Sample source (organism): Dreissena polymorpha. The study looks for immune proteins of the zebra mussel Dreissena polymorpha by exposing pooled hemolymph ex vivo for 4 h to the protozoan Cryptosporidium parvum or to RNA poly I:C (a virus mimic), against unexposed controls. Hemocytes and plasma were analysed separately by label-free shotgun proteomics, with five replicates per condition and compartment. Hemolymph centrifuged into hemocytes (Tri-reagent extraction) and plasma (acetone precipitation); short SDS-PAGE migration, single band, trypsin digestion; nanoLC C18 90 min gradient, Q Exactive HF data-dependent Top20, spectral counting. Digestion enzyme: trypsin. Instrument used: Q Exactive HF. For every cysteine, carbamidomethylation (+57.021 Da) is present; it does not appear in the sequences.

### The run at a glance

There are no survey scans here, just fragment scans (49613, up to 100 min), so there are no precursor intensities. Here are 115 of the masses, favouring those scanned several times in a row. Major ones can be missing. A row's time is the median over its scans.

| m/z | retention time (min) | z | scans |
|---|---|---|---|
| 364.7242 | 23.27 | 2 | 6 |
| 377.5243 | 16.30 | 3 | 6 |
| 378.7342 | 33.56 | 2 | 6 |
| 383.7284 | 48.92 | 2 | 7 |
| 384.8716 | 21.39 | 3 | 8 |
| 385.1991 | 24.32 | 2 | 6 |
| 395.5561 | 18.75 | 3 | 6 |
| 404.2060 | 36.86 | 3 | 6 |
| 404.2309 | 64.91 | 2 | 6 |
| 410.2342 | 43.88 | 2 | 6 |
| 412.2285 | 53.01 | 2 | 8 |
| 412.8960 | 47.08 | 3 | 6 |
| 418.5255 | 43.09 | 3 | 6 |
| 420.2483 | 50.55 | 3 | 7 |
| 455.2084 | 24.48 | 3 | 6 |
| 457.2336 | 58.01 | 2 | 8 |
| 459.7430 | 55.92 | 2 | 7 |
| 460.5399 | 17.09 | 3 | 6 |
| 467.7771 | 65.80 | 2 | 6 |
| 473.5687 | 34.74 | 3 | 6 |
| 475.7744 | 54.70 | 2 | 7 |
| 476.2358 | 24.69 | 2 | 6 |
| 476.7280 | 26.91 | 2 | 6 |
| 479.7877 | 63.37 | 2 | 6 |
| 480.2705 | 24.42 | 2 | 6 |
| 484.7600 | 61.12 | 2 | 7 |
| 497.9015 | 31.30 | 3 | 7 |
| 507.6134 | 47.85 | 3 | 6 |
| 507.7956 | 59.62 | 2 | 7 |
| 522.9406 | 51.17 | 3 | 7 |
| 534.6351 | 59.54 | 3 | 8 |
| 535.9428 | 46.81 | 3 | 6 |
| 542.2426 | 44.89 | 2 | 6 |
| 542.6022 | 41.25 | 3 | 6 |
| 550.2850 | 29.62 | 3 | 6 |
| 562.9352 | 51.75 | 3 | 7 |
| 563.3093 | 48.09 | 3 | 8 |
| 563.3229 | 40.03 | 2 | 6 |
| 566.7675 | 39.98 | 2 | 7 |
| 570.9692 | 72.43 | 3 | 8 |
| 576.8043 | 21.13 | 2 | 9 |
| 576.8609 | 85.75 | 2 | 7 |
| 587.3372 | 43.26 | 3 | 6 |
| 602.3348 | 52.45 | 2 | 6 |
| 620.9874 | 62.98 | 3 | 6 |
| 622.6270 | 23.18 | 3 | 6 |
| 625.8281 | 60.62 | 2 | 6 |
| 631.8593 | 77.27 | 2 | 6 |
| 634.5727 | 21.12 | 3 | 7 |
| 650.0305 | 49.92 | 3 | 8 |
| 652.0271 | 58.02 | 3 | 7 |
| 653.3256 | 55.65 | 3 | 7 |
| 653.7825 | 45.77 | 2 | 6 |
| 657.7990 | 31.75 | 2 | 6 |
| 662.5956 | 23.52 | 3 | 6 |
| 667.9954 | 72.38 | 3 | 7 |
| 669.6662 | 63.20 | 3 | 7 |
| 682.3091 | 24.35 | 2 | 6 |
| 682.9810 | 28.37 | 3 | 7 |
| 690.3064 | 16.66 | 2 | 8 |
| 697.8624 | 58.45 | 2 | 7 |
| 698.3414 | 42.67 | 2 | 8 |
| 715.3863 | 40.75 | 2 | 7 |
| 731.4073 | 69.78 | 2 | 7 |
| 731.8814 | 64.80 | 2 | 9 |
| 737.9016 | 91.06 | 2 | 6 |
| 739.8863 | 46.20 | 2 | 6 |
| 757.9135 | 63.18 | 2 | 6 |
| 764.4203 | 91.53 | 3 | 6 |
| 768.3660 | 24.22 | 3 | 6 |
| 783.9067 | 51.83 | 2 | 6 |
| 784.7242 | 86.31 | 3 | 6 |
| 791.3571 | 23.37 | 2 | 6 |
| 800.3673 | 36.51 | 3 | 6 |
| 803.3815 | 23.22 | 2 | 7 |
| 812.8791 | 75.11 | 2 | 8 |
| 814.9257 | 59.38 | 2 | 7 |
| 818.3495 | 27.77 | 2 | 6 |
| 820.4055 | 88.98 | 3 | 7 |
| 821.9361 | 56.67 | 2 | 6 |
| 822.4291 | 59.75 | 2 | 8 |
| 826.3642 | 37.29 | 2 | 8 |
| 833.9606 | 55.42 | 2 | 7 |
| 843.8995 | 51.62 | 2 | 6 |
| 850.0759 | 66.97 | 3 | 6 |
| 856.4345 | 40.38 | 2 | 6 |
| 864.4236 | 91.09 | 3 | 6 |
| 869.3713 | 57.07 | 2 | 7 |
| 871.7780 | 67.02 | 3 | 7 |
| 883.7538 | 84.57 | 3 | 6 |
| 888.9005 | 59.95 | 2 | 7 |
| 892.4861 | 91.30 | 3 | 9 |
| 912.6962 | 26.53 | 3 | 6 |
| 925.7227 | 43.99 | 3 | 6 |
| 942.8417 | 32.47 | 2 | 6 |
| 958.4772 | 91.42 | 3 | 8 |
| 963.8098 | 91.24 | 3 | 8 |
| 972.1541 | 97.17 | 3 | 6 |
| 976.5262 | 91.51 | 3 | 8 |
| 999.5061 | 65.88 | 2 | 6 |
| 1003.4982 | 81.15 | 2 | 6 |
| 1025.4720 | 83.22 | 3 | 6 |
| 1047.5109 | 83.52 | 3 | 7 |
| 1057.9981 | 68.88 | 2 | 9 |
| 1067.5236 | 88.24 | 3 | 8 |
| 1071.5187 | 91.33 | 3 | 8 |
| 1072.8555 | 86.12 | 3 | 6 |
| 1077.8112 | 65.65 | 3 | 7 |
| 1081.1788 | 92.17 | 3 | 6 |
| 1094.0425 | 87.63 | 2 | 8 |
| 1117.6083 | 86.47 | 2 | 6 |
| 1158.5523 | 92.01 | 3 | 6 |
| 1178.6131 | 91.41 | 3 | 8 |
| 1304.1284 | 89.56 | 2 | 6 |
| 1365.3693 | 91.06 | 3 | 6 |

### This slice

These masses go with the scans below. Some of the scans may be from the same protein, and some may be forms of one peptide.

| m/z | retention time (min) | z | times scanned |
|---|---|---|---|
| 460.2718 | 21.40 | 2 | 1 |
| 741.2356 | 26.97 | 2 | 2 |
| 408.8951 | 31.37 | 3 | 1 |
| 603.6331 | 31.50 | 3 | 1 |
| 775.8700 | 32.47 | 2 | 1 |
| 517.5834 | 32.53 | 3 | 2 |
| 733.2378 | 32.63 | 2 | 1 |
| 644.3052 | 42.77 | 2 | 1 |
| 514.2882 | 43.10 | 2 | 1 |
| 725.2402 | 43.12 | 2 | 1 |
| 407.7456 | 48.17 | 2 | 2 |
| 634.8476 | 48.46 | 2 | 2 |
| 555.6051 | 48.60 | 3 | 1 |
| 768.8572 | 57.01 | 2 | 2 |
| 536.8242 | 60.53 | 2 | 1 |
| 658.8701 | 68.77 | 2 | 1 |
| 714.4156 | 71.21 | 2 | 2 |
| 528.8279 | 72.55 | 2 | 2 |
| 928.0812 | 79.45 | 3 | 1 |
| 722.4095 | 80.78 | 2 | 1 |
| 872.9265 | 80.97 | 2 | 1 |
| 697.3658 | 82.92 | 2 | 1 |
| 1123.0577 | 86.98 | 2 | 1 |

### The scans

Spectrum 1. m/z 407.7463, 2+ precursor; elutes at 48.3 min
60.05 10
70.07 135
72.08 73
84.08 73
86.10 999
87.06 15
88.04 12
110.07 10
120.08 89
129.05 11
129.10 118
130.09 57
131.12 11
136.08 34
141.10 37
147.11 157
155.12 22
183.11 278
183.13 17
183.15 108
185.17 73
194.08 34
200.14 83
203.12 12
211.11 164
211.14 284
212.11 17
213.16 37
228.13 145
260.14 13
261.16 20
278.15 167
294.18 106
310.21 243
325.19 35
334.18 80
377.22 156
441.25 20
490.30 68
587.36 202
Hits:
1. LNPLVMK (firm)
Source protein: Uncharacterized protein (DPMN_041665, A0A9D4HWE7)
Assigned peaks: 86.10 is immonium L/I; 211.14 is internal PL; 310.21 is internal PLV; 587.36 is y5; 278.15 is y2; 211.11 is b2-17; 147.11 is y1; 377.22 is y3; 228.13 is b2; 70.07 is immonium P; 129.10 is y1-18; 183.15 is internal PL-28; 294.18 is y5^2; 200.14 is a2; 72.08 is immonium V; 185.17 is internal LV-28; 84.08 is immonium K-17; 490.30 is y4; 130.09 is y1-17; 213.16 is internal LV; 325.19 is b3; 441.25 is internal PLVM; 87.06 is immonium N; 260.14 is y2-18

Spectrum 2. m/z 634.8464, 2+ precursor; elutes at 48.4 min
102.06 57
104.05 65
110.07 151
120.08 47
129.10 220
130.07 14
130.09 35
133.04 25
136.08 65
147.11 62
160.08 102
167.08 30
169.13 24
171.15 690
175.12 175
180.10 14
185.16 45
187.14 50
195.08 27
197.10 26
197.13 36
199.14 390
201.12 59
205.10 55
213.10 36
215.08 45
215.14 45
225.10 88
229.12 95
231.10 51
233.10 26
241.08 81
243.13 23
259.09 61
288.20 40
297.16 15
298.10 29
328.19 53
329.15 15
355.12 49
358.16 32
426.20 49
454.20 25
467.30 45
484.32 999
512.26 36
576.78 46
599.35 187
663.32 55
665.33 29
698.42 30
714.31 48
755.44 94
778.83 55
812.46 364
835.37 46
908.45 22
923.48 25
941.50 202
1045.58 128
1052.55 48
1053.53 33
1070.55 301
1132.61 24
Hits:
1. VVEEGGVDPVLR (firm)
Source protein: Peroxidasin (DPMN_039541, A0A9D4CW58)
Assigned peaks: 484.32 is y4; 171.15 is a2; 199.14 is b2; 812.46 is y8; 1070.55 is y10; 941.50 is y9; 599.35 is y5; 175.12 is y1; 229.12 is internal VE; 755.44 is y7; 241.08 is internal EE-18; 259.09 is internal EE; 201.12 is internal VE-28; 102.06 is immonium E; 328.19 is b3; 231.10 is internal EE-28; 1052.55 is y10-18; 467.30 is y4-17; 288.20 is y2; 197.13 is internal PV; 358.16 is internal VEE; 698.42 is y6; 169.13 is internal PV-28; 329.15 is internal GGVD

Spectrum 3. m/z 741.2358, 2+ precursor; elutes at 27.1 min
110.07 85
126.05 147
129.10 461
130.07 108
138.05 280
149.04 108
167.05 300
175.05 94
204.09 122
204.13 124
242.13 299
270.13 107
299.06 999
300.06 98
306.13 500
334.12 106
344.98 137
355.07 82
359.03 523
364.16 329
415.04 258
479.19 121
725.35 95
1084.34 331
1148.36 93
Hits:
1. M[Oxidation]WSDCCM[Oxidation]DCGK (good)
Source protein: Peroxidasin (DPMN_039541, A0A9D4CW58)
Assigned peaks: 306.13 is a2; 129.10 is y1-18; 1084.34 is y9-64; 364.16 is y3; 204.13 is y2; 479.19 is y4; 334.12 is b2

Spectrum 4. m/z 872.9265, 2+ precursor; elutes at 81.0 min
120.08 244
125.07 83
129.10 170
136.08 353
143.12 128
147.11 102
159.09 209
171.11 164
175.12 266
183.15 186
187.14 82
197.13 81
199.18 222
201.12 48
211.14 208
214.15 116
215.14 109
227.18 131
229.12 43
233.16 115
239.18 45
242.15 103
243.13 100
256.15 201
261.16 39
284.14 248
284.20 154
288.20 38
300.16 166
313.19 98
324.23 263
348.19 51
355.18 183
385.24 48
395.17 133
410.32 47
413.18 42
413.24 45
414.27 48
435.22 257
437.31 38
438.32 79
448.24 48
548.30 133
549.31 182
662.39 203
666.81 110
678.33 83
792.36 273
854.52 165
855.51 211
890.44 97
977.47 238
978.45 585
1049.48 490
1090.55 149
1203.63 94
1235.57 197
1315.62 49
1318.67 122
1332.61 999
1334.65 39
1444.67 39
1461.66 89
Hits:
1. LGIEPWAWNTECLR (firm)
Source protein: Fibronectin type III-like domain-containing protein (DPMN_050007, A0A9D4HLU8)
Assigned peaks: 1332.61 is y10; 978.45 is y7; 1049.48 is y8; 792.36 is y6; 175.12 is y1; 159.09 is immonium W; 1235.57 is y9; 355.18 is internal PWA; 300.16 is internal GIE; 171.11 is b2; 284.20 is b3; 395.17 is internal EPW-18; 143.12 is a2; 666.81 is y10^2; 1461.66 is y11; 678.33 is y5; 385.24 is a4; 448.24 is y3; 413.24 is b4; 413.18 is internal EPW; 288.20 is y2
Probable co-eluting peptide: QLAIDLISPTAMTVDR (2+, m/z 872.47): 242.15 is b2; 313.19 is b3; 890.44 is y8; 977.47 is y9; 1090.55 is y10; 1318.67 is y12

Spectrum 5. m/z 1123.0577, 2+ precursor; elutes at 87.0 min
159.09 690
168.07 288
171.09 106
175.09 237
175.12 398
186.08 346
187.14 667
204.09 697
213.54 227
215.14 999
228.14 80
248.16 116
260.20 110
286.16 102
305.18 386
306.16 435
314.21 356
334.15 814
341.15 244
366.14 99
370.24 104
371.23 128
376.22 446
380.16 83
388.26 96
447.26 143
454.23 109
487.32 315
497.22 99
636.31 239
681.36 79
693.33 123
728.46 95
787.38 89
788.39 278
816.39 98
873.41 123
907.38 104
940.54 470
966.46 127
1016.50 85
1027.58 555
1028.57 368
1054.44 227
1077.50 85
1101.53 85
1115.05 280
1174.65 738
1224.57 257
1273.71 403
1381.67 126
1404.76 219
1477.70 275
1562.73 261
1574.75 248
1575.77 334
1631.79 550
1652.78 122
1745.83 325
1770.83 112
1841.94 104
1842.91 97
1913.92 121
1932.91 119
Hits:
1. FWYENTMVFSPDQLVQLK (firm)
Source protein: Peroxidasin (DPMN_039541, A0A9D4CW58)
Assigned peaks: 334.15 is b2; 1174.65 is y10; 159.09 is immonium W; 1027.58 is y9; 940.54 is y8; 306.16 is a2; 1273.71 is y11; 487.32 is y4; 341.15 is internal PDQ; 1054.44 is b8-17; 1404.76 is y12; 371.23 is y3-17; 260.20 is y2; 454.23 is internal PDQL; 370.24 is y3-18; 497.22 is b3; 388.26 is y3; 728.46 is y6; 681.36 is internal PDQLVQ

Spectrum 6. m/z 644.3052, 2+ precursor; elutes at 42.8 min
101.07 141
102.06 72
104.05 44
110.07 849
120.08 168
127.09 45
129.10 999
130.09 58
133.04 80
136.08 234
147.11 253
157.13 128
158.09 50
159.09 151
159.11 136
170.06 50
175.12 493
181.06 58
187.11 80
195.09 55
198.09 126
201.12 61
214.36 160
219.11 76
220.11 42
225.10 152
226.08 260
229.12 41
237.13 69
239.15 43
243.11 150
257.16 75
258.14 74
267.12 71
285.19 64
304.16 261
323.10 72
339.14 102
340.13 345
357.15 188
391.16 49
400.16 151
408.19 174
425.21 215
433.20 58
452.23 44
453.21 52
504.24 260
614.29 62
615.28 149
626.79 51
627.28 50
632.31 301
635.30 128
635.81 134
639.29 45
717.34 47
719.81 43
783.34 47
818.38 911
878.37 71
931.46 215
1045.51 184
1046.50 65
Hits:
1. QNNIWQAEER (firm)
Source protein: Galectin (DPMN_130760, A0A9D4H5P5)
Assigned peaks: 818.38 is y6; 175.12 is y1; 340.13 is b3-17; 632.31 is y5; 304.16 is y2; 226.08 is b2-17; 504.24 is y4; 931.46 is y7; 357.15 is b3; 1045.51 is y8; 225.10 is b2-18; 159.09 is immonium W; 243.11 is b2; 615.28 is y5-17; 101.07 is a1; 635.81 is parent-18^2+i; 635.30 is parent-18^2; 339.14 is b3-18; 102.06 is immonium E; 614.29 is y5-18; 433.20 is y3; 453.21 is b4-17; 158.09 is y1-17; 639.29 is b5-17; 452.23 is b4-18

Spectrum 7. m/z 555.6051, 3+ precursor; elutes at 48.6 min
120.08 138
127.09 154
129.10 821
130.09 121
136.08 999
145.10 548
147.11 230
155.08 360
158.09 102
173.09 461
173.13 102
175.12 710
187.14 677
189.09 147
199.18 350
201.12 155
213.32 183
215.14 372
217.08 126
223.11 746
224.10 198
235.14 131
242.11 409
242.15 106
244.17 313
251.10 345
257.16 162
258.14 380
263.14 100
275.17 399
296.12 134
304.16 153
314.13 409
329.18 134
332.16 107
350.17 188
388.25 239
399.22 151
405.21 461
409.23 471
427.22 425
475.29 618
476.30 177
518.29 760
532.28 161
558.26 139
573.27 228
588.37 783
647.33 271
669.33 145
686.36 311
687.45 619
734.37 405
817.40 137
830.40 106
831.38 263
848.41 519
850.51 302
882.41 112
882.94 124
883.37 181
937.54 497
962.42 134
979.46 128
Hits:
1. KMPSEIMNSELTER (firm)
Source protein: Peroxidasin (DPMN_039541, A0A9D4CW58)
Assigned peaks: 518.29 is y4; 175.12 is y1; 848.41 is y7; 405.21 is y3; 427.22 is internal PSEI; 314.13 is internal PSE; 734.37 is y6; 686.36 is b6; 647.33 is y5; 831.38 is y7-17; 573.27 is b5; 304.16 is y2; 669.33 is b6-17; 558.26 is internal PSEIM; 817.40 is b7; 962.42 is y8-17; 296.12 is internal PSE-18; 979.46 is y8; 830.40 is y7-18; 158.09 is y1-17

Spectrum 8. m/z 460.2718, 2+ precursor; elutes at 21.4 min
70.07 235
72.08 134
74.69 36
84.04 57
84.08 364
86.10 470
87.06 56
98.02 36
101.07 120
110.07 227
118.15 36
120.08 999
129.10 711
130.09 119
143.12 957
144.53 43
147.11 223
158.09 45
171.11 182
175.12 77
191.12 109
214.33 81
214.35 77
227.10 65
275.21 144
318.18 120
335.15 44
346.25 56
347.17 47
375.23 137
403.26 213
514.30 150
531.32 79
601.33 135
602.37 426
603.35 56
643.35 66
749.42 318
Hits:
1. GLFAQGAKK (firm)
Source protein: Peroxidasin (DPMN_039541, A0A9D4CW58)
Assigned peaks: 120.08 is immonium F; 143.12 is a2; 129.10 is y1-18; 86.10 is immonium L/I; 602.37 is y6; 84.08 is immonium K-17; 749.42 is y7; 147.11 is y1; 403.26 is y4; 171.11 is b2; 514.30 is y5-17; 275.21 is y2; 375.23 is y7^2; 318.18 is b3; 101.07 is immonium Q; 130.09 is y1-17; 531.32 is y5; 84.04 is immonium Q-17; 346.25 is y3; 347.17 is internal FAQ

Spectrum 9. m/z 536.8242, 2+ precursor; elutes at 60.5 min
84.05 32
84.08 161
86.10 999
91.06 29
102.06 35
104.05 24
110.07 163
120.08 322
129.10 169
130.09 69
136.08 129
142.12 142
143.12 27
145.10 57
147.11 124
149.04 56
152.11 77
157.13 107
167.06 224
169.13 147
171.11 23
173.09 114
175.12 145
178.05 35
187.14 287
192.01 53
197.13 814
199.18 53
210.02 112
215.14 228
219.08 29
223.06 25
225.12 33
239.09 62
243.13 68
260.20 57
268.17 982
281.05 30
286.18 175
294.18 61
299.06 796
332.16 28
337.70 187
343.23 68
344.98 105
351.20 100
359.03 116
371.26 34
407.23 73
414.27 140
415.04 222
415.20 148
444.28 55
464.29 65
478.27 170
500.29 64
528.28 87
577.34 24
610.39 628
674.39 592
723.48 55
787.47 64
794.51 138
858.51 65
Hits:
1. LTALPVAM[Oxidation]LK (firm)
Source protein: Uncharacterized protein (DPMN_041665, A0A9D4HWE7)
Assigned peaks: 86.10 is immonium L/I; 268.17 is b3-18; 197.13 is b2-18; 610.39 is y6-64; 674.39 is y6; 187.14 is a2; 215.14 is b2; 337.70 is y6^2; 286.18 is b3; 478.27 is y4; 129.10 is y1-18; 84.08 is immonium K-17; 415.20 is internal PVAM[Oxidation]; 414.27 is y4-64; 794.51 is y8-64; 147.11 is y1; 173.09 is internal TA; 528.28 is internal PVAM[Oxidation]L; 407.23 is y3; 130.09 is y1-17; 343.23 is y3-64; 858.51 is y8; 787.47 is y7; 260.20 is y2; 145.10 is internal TA-28; 723.48 is y7-64; 219.08 is internal AM[Oxidation]; 332.16 is internal AM[Oxidation]L; 143.12 is internal VA-28; 104.05 is immonium M; 577.34 is y5; 171.11 is internal VA

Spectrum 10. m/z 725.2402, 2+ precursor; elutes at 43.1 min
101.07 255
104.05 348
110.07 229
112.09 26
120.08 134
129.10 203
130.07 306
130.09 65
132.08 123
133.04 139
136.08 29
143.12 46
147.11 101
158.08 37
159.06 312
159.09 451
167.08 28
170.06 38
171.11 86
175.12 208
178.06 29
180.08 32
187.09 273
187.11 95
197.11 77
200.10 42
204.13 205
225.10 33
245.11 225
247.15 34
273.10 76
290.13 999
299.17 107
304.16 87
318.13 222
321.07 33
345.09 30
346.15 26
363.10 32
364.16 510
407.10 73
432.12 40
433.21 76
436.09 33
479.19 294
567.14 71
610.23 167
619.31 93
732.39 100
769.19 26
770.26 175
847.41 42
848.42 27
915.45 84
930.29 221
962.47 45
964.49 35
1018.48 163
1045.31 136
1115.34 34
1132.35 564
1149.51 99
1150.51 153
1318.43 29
Against scan 3, the neutral mass is about 31.99 Da lighter. Recurring here: that scan's y2, y3 and y4.
Hits:
1. MWSDCCMDCGK (firm)
Source protein: Peroxidasin (DPMN_039541, A0A9D4CW58)
Assigned peaks: 290.13 is a2; 1132.35 is y9; 364.16 is y3; 159.09 is immonium W; 104.05 is immonium M; 479.19 is y4; 318.13 is b2; 930.29 is y7; 204.13 is y2; 129.10 is y1-18; 770.26 is y6; 610.23 is y5; 133.04 is immonium C(cam); 1045.31 is y8; 147.11 is y1; 187.11 is y2-17; 407.10 is internal CMD; 567.14 is internal DCCM; 130.09 is y1-17; 321.07 is internal CC; 436.09 is internal DCC; 363.10 is internal SDC; 345.09 is internal SDC-18; 1318.43 is y10; 346.15 is y3-18
Probable co-eluting peptide: VAQMGNDLSVEER (2+, m/z 724.34): 171.11 is b2; 175.12 is y1; 299.17 is b3; 304.16 is y2; 433.21 is y3; 619.31 is y5; 732.39 is y6; 1018.48 is y9

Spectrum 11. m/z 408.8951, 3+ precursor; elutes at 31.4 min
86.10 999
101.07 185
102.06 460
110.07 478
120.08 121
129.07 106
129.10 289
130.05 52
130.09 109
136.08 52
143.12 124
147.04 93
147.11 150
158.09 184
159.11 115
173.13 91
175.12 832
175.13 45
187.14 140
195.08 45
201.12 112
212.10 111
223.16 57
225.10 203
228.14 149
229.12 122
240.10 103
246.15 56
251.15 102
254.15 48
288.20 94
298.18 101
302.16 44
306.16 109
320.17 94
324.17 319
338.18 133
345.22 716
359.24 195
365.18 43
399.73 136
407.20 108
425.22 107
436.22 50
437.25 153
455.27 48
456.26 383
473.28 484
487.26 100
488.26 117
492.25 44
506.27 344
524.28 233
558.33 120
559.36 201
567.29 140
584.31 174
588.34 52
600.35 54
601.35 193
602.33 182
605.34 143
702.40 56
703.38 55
Hits:
1. VSHISVEQGIR (firm)
Source protein: Galectin (DPMN_130760, A0A9D4H5P5)
Assigned peaks: 86.10 is immonium L/I; 175.12 is y1; 345.22 is y3; 473.28 is y4; 110.07 is immonium H; 102.06 is immonium E; 456.26 is y4-17; 506.27 is b5-18; 324.17 is b3; 524.28 is b5; 225.10 is internal SH; 101.07 is immonium Q; 158.09 is y1-17; 602.33 is y5; 584.31 is y5-18; 437.25 is b4; 605.34 is b6-18; 338.18 is internal SHI; 229.12 is internal VE; 159.11 is a2; 201.12 is internal IS; 306.16 is b3-18; 425.22 is internal SHIS; 251.15 is internal HI; 288.20 is y2; 320.17 is internal SHI-18; 173.13 is internal IS-28; 223.16 is internal HI-28; 455.27 is y4-18

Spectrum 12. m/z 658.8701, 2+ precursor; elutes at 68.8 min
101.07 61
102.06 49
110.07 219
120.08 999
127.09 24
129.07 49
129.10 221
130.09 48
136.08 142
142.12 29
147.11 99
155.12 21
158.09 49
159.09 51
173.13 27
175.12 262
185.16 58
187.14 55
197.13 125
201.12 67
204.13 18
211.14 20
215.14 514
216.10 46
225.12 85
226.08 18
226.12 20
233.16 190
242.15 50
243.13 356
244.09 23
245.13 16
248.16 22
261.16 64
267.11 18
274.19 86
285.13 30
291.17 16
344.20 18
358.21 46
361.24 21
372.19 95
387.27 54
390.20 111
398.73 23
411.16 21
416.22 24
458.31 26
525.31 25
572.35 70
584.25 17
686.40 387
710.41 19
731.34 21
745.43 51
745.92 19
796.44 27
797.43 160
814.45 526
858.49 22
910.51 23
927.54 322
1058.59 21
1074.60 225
Hits:
1. ELFLQNNALVR (firm)
Source protein: Uncharacterized protein (DPMN_041665, A0A9D4HWE7)
Assigned peaks: 120.08 is immonium F; 814.45 is y7; 215.14 is a2; 686.40 is y6; 243.13 is b2; 927.54 is y8; 175.12 is y1; 1074.60 is y9; 233.16 is internal LF-28; 797.43 is y7-17; 390.20 is b3; 372.19 is b3-18; 274.19 is y2; 225.12 is b2-18; 572.35 is y5; 261.16 is internal LF; 101.07 is immonium Q; 387.27 is y3; 242.15 is internal LQ; 158.09 is y1-17; 102.06 is a1; 458.31 is y4; 910.51 is y8-17

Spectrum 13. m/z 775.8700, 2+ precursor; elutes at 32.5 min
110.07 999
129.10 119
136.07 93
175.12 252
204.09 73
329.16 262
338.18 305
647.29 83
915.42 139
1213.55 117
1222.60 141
Hits:
1. GRDHGLPSYTEYR (good)
Source protein: Peroxidasin (DPMN_039541, A0A9D4CW58)
Assigned peaks: 110.07 is immonium H; 338.18 is y2; 329.16 is b3; 175.12 is y1; 915.42 is y7; 1213.55 is b11; 136.07 is immonium Y

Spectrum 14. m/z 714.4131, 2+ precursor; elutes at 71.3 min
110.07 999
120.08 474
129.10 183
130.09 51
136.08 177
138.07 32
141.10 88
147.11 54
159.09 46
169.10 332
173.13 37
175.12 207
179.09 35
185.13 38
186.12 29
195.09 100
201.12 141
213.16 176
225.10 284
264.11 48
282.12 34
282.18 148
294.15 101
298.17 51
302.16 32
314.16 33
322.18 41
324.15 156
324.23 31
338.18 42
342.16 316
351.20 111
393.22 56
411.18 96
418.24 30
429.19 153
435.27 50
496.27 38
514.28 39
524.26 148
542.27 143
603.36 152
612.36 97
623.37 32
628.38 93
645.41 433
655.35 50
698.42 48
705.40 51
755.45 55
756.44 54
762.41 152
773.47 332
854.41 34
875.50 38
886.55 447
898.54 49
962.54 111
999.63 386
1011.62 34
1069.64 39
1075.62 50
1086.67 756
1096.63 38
Hits:
1. FGHSLIQPILFR (firm)
Source protein: Peroxidasin (DPMN_039541, A0A9D4CW58)
Assigned peaks: 110.07 is immonium H; 1086.67 is y9; 120.08 is immonium F; 886.55 is y7; 645.41 is y5; 999.63 is y8; 773.47 is y6; 342.16 is b3; 225.10 is internal HS; 175.12 is y1; 324.15 is b3-18; 429.19 is b4; 603.36 is y10-18^2; 524.26 is b5-18; 542.27 is b5; 201.12 is internal SL; 195.09 is internal GH; 612.36 is y10^2; 411.18 is b4-18; 628.38 is y5-17; 756.44 is y6-17; 705.40 is parent-18^2; 435.27 is y3; 655.35 is b6; 264.11 is internal GHS-18; 338.18 is internal HSL; 322.18 is y2; 514.28 is a5; 1069.64 is y9-17; 173.13 is internal SL-28; 282.12 is internal GHS; 314.16 is a3; 324.23 is internal PIL; 418.24 is y3-17
Probable co-eluting peptide: LAPALSLGNVVVM[Oxidation]K (2+, m/z 714.42): 147.11 is y1; 185.13 is b2; 282.18 is b3; 294.15 is y2; 393.22 is y3; 762.41 is y7; 875.50 is y8; 962.54 is y9; 1075.62 is y10

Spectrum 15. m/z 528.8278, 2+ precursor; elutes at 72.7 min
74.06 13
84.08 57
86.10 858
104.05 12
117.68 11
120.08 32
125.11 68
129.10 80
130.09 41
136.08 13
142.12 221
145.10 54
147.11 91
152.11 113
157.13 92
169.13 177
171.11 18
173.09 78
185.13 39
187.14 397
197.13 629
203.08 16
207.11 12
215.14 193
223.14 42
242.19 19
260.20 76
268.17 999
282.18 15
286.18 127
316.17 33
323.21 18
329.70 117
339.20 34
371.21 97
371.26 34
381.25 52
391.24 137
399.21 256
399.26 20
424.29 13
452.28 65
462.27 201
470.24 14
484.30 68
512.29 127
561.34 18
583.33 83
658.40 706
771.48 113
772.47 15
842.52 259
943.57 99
Against scan 9, the neutral mass is about 15.99 Da lighter. Shared peaks include that scan's b2, b3, y1 and y2. Shifted by that mass, divided by the ion's charge: scan 9's y3 to 391.24, y4 to 462.27, y5 to 561.34, y6 to 658.40, y6^2 to 329.70.
Hits:
1. LTALPVAMLK (firm)
Source protein: Uncharacterized protein (DPMN_041665, A0A9D4HWE7)
Assigned peaks: 268.17 is b3-18; 86.10 is immonium L/I; 658.40 is y6; 197.13 is b2-18; 187.14 is a2; 842.52 is y8; 399.21 is internal PVAM; 462.27 is y4; 215.14 is b2; 391.24 is y3; 512.29 is internal PVAML; 286.18 is b3; 329.70 is y6^2; 771.48 is y7; 943.57 is y9; 157.13 is internal AL-28; 147.11 is y1; 129.10 is y1-18; 173.09 is internal TA; 260.20 is y2; 84.08 is immonium K-17; 145.10 is internal TA-28; 381.25 is b4-18; 130.09 is y1-17; 185.13 is internal AL; 371.26 is a4; 316.17 is internal AML; 399.26 is b4; 242.19 is y2-18; 171.11 is internal VA; 561.34 is y5; 203.08 is internal AM; 282.18 is internal ALP; 74.06 is immonium T; 104.05 is immonium M

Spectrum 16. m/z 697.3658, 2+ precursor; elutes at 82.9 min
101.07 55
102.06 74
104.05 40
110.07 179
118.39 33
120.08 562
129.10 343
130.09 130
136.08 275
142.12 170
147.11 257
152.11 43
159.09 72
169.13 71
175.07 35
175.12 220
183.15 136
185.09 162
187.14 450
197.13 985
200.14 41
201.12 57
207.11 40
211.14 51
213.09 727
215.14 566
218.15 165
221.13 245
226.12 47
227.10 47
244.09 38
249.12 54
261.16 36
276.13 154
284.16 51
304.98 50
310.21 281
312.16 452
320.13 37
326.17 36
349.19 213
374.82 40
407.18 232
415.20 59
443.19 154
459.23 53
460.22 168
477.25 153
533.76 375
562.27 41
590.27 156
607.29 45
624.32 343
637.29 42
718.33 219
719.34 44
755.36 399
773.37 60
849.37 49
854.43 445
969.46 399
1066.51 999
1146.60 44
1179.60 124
Hits:
1. LTLPDVMFQMAK (firm)
Source protein: Fibronectin type III-like domain-containing protein (DPMN_050007, A0A9D4HLU8)
Assigned peaks: 1066.51 is y9; 197.13 is b2-18; 213.09 is internal PD; 215.14 is b2; 120.08 is immonium F; 312.16 is internal PDV; 187.14 is a2; 854.43 is y7; 755.36 is y6; 969.46 is y8; 533.76 is y9^2; 129.10 is y1-18; 624.32 is y5; 310.21 is b3-18; 147.11 is y1; 407.18 is internal MFQ; 718.33 is internal PDVMFQ; 349.19 is y3; 460.22 is y4-17; 218.15 is y2; 185.09 is internal PD-28; 443.19 is internal PDVM; 276.13 is internal FQ; 477.25 is y4; 183.15 is internal LP-28; 130.09 is y1-17; 1179.60 is y10; 201.12 is y2-17; 101.07 is immonium Q; 211.14 is internal LP; 607.29 is y5-17; 200.14 is y2-18; 104.05 is immonium M; 326.17 is internal LPD

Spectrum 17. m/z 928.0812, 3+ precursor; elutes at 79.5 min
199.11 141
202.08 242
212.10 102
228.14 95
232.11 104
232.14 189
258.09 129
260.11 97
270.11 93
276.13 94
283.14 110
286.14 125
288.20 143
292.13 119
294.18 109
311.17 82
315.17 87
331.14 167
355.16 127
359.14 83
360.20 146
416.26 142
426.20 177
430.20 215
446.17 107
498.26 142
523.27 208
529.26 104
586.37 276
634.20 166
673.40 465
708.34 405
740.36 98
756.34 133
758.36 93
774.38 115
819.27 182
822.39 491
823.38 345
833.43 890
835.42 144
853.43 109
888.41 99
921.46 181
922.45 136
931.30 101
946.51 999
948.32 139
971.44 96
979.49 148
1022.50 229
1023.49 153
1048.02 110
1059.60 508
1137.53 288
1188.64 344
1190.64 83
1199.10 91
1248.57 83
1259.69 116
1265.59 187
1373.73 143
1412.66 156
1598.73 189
Hits:
1. DGICVASAPCTCDN[Deamidated]AEILCSGLQLR at M+1 (tentative)
2. DGICVASAPCTCDNAEILCSGLQLR at M+2 (speculative)
Deamidation and a 13C precursor both add about 1 Da.
Source protein: Uncharacterized protein (DPMN_041665, A0A9D4HWE7)
Assigned peaks (best match): 946.51 is y8; 833.43 is y7; 1059.60 is y9; 673.40 is y6; 1188.64 is y10; 586.37 is y5; 331.14 is internal GIC; 634.20 is internal PCTCD; 288.20 is y2; 416.26 is y3; 756.34 is b8-18; 286.14 is b3; 1259.69 is y11; 446.17 is b4; 1248.57 is y22^2; 359.14 is internal PCT

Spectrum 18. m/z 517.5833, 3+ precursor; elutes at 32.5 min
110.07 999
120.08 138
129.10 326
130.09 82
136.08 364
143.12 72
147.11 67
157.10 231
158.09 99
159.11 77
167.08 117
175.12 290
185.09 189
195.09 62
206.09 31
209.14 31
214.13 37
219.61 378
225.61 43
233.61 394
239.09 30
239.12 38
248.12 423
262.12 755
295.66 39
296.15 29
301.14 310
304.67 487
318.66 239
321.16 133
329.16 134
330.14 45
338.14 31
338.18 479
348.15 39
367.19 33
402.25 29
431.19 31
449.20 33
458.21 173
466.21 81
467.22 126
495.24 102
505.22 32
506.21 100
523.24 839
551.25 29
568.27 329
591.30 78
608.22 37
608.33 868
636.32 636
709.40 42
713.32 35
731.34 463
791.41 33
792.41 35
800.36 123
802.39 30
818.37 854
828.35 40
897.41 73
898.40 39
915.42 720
Same neutral mass as scan 13, in a different charge state and at about the same time. Shared peaks include that scan's b3, y1, y2 and y7.
Hits:
1. GRDHGLPSYTEYR (firm)
Source protein: Peroxidasin (DPMN_039541, A0A9D4CW58)
Assigned peaks: 110.07 is immonium H; 608.33 is a6; 818.37 is y6; 523.24 is b5; 262.12 is b5^2; 915.42 is y7; 636.32 is b6; 338.18 is y2; 731.34 is y5; 233.61 is b4^2; 136.08 is immonium Y; 568.27 is y4; 175.12 is y1; 318.66 is b6^2; 157.10 is internal PS-28; 185.09 is internal PS; 458.21 is y7^2; 329.16 is b3; 321.16 is y2-17; 467.22 is y3; 800.36 is y6-18; 167.08 is internal PS-18; 495.24 is a5; 506.21 is b5-17; 158.09 is y1-17; 466.21 is b4; 897.41 is y7-18; 195.09 is internal HG; 330.14 is internal PSY-18; 898.40 is y7-17; 348.15 is internal PSY; 214.13 is b2; 713.32 is y5-18; 367.19 is b7^2; 449.20 is y7-18^2; 505.22 is b5-18; 802.39 is b8-18; 551.25 is y4-17

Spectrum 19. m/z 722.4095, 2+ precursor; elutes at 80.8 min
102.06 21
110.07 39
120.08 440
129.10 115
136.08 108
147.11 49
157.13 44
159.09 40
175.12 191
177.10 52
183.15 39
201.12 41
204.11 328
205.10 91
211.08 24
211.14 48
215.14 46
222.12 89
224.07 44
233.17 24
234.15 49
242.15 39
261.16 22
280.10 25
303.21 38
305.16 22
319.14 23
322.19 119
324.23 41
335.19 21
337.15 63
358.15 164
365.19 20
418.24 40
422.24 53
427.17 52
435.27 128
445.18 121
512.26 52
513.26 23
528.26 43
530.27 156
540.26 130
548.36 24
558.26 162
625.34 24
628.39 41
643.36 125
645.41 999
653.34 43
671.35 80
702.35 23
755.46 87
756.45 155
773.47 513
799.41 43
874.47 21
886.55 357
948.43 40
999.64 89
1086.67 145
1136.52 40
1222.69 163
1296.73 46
Compared with scan 14, the neutral mass is about 15.99 Da heavier. Recurring here: that scan's y1, y2, y3, y5, y6, y7, y8 and y9. Shifted by that mass: scan 14's b3 to 358.15, b4 to 445.18, b5 to 558.26, b6 to 671.35.
Hits:
1. FGH[Oxidation]SLIQPILFR (good)
Source protein: Peroxidasin (DPMN_039541, A0A9D4CW58)
Assigned peaks: 645.41 is y5; 773.47 is y6; 120.08 is immonium F; 886.55 is y7; 175.12 is y1; 358.15 is b3; 1222.69 is y10-17; 558.26 is b5; 530.27 is a5; 756.45 is y6-17; 1086.67 is y9; 540.26 is b5-18; 435.27 is y3; 643.36 is a6; 445.18 is b4; 322.19 is y2; 205.10 is b2; 999.64 is y8; 671.35 is b6; 427.17 is b4-18; 177.10 is a2; 211.14 is internal PI; 653.34 is b6-18; 799.41 is b7; 628.39 is y5-17; 201.12 is internal SL; 324.23 is internal PIL; 418.24 is y3-17; 110.07 is immonium H; 242.15 is internal IQ; 183.15 is internal PI-28; 548.36 is y4; 211.08 is internal GH[Oxidation]; 233.17 is internal LF-28; 305.16 is y2-17; 261.16 is internal LF

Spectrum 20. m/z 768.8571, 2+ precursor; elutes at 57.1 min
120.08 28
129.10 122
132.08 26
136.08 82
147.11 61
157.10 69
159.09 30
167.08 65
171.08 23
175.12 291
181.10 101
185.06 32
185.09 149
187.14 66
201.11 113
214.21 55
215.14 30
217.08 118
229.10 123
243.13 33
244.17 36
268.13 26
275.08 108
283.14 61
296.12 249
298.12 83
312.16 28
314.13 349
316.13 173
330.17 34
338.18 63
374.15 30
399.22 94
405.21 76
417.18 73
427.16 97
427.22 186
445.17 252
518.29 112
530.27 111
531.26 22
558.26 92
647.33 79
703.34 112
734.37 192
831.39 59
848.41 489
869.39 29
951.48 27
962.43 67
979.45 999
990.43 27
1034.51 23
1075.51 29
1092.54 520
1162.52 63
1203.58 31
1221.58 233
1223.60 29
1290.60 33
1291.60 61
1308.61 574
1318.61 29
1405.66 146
Relative to scan 7, the neutral mass is about 128.09 Da lighter. Shared peaks include that scan's y1, y3, y4, y5, y6, y7 and y8. Moved by the same mass: scan 7's b5 to 445.17 (b4 here), b6 to 558.26 (b5 here).
Hits:
1. MPSEIMNSELTER (firm)
Source protein: Peroxidasin (DPMN_039541, A0A9D4CW58)
Assigned peaks: 979.45 is y8; 1308.61 is y11; 1092.54 is y9; 848.41 is y7; 314.13 is internal PSE; 175.12 is y1; 445.17 is b4; 296.12 is internal PSE-18; 1221.58 is y10; 734.37 is y6; 427.22 is internal PSEI; 316.13 is b3; 185.09 is internal PS; 1405.66 is y12; 229.10 is b2; 217.08 is internal SE; 201.11 is a2; 703.34 is y12^2; 518.29 is y4; 427.16 is b4-18; 558.26 is b5; 298.12 is b3-18; 647.33 is y5; 405.21 is y3; 417.18 is a4; 157.10 is internal PS-28; 962.43 is y8-17; 187.14 is internal LT-28; 167.08 is internal PS-18; 831.39 is y7-17; 330.17 is internal SEI; 243.13 is internal EI; 1290.60 is y11-18; 215.14 is internal LT; 1075.51 is y9-17; 312.16 is internal SEI-18

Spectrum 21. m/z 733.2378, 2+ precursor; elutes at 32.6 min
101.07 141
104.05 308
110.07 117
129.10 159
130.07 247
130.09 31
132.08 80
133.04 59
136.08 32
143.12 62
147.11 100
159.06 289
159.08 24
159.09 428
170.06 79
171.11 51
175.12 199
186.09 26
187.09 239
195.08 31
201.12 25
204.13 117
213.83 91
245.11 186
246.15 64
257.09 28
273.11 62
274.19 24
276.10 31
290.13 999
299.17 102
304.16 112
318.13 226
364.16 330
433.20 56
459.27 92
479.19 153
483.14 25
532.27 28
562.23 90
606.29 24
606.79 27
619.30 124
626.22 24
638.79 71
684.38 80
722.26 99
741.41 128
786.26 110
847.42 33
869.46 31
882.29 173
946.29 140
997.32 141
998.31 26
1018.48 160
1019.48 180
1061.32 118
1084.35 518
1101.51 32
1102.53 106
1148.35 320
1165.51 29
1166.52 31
Against scan 3, the neutral mass is about 16.00 Da lighter. Shared peaks include scan 3's y2, y3 and y4. Shifted by that mass: scan 3's b2 to 318.13.
Hits:
1. MWSDCCM[Oxidation]DCGK (firm)
Source protein: Peroxidasin (DPMN_039541, A0A9D4CW58)
Assigned peaks: 290.13 is a2; 1084.35 is y9-64; 159.09 is immonium W; 364.16 is y3; 1148.35 is y9; 104.05 is immonium M; 318.13 is b2; 882.29 is y7-64; 129.10 is y1-18; 479.19 is y4; 997.32 is y8-64; 946.29 is y7; 1061.32 is y8; 204.13 is y2; 786.26 is y6; 147.11 is y1; 722.26 is y6-64; 562.23 is y5-64; 133.04 is immonium C(cam); 130.09 is y1-17; 626.22 is y5

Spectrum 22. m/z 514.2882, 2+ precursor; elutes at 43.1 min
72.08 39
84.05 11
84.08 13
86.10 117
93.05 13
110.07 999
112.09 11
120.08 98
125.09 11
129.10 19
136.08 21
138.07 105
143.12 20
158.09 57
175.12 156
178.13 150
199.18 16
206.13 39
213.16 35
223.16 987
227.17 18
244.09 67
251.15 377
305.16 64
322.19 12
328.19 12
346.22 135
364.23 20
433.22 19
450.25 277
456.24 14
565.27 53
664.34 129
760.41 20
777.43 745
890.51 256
Hits:
1. HILVDQFR (firm)
Source protein: Peroxidasin (DPMN_039541, A0A9D4CW58)
Assigned peaks: 110.07 is immonium H; 223.16 is a2; 777.43 is y6; 251.15 is b2; 450.25 is y3; 890.51 is y7; 175.12 is y1; 346.22 is b3-18; 664.34 is y5; 86.10 is immonium L/I; 120.08 is immonium F; 244.09 is internal DQ; 305.16 is y2-17; 158.09 is y1-17; 565.27 is y4; 72.08 is immonium V; 213.16 is internal LV; 760.41 is y6-17; 364.23 is b3; 433.22 is y3-17; 227.17 is internal IL; 199.18 is internal IL-28; 456.24 is internal LVDQ; 328.19 is internal LVD; 322.19 is y2; 84.05 is immonium Q-17; 112.09 is immonium R-17

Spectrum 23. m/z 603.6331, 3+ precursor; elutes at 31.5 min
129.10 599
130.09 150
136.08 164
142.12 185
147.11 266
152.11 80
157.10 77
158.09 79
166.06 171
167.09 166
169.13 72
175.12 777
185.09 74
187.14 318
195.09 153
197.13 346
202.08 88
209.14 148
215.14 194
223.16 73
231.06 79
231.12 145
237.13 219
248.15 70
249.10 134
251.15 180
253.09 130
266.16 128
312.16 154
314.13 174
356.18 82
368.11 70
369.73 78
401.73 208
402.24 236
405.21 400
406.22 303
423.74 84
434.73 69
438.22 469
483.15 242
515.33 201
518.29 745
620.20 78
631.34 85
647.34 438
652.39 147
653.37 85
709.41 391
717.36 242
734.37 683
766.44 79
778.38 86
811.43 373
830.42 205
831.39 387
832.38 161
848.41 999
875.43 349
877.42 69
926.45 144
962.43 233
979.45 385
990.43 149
Compared with scan 7, this peptide measures about 144.08 Da heavier. Shared peaks include scan 7's y1, y3, y4, y5, y6, y7 and y8. Shifted by that mass: scan 7's b5 to 717.36 (b6 here).
Hits:
1. KKM[Oxidation]PSEIMNSELTER (firm)
Source protein: Peroxidasin (DPMN_039541, A0A9D4CW58)
Assigned peaks: 848.41 is y7; 175.12 is y1; 518.29 is y4; 734.37 is y6; 129.10 is b2^2; 647.34 is y5; 405.21 is y3; 831.39 is y7-17; 979.45 is y8; 197.13 is internal LT-18; 187.14 is internal LT-28; 717.36 is b6; 962.43 is y8-17; 215.14 is internal LT; 251.15 is b4^2; 314.13 is internal PSE; 832.38 is y14-17^2; 202.08 is internal NS; 158.09 is y1-17; 157.10 is internal PS-28; 185.09 is internal PS

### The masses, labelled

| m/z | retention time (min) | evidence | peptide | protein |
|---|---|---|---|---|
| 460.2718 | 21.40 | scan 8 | GLFAQGAKK | Peroxidasin (A0A9D4CW58) |
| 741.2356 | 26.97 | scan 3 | M[Oxidation]WSDCCM[Oxidation]DCGK | Peroxidasin (A0A9D4CW58) |
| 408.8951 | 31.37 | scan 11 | VSHISVEQGIR | Galectin (A0A9D4H5P5) |
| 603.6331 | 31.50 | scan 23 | KKM[Oxidation]PSEIMNSELTER | Peroxidasin (A0A9D4CW58) |
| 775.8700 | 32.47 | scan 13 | GRDHGLPSYTEYR | Peroxidasin (A0A9D4CW58) |
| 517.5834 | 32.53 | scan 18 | GRDHGLPSYTEYR | Peroxidasin (A0A9D4CW58) |
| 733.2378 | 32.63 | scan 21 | MWSDCCM[Oxidation]DCGK | Peroxidasin (A0A9D4CW58) |
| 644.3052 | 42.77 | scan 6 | QNNIWQAEER | Galectin (A0A9D4H5P5) |
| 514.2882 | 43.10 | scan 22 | HILVDQFR | Peroxidasin (A0A9D4CW58) |
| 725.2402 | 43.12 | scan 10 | MWSDCCMDCGK | Peroxidasin (A0A9D4CW58) |
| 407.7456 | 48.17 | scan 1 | LNPLVMK | Uncharacterized protein (A0A9D4HWE7) |
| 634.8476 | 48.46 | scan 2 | VVEEGGVDPVLR | Peroxidasin (A0A9D4CW58) |
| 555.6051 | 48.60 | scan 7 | KMPSEIMNSELTER | Peroxidasin (A0A9D4CW58) |
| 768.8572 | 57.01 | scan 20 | MPSEIMNSELTER | Peroxidasin (A0A9D4CW58) |
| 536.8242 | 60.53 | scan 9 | LTALPVAM[Oxidation]LK | Uncharacterized protein (A0A9D4HWE7) |
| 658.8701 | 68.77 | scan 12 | ELFLQNNALVR | Uncharacterized protein (A0A9D4HWE7) |
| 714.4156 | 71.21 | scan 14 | FGHSLIQPILFR | Peroxidasin (A0A9D4CW58) |
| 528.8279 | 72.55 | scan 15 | LTALPVAMLK | Uncharacterized protein (A0A9D4HWE7) |
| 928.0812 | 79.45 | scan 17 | DGICVASAPCTCDN[Deamidated]AEILCSGLQLR at M+1 (uncertain) | Uncharacterized protein (A0A9D4HWE7) |
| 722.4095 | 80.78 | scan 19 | FGH[Oxidation]SLIQPILFR | Peroxidasin (A0A9D4CW58) |
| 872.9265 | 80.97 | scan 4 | LGIEPWAWNTECLR | Fibronectin type III-like domain-containing protein (A0A9D4HLU8) |
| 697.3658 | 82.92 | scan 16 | LTLPDVMFQMAK | Fibronectin type III-like domain-containing protein (A0A9D4HLU8) |
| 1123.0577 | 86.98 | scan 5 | FWYENTMVFSPDQLVQLK | Peroxidasin (A0A9D4CW58) |

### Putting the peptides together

- Scans 1, 9, 12, 15 and 17: 4 peptides of Uncharacterized protein (DPMN_041665, A0A9D4HWE7). These scans cover residues 27-51, 136-145 and 151-168 of its 222 residues.
- Scans 2, 3, 5, 7, 8, 10, 13, 14, 18, 19, 20, 21, 22 and 23: 10 peptides of Peroxidasin (DPMN_039541, A0A9D4CW58). These scans cover residues 618-629, 654-688, 708-720, 780-787, 795-812 and 857-867 of its 1017 residues.
- Scans 4 and 16: 2 peptides of Fibronectin type III-like domain-containing protein (DPMN_050007, A0A9D4HLU8). These scans cover residues 39-50 and 66-79 of its 738 residues.
- Scans 6 and 11: 2 peptides of Galectin (DPMN_130760, A0A9D4H5P5). These scans cover residues 127-137 and 235-244 of its 307 residues.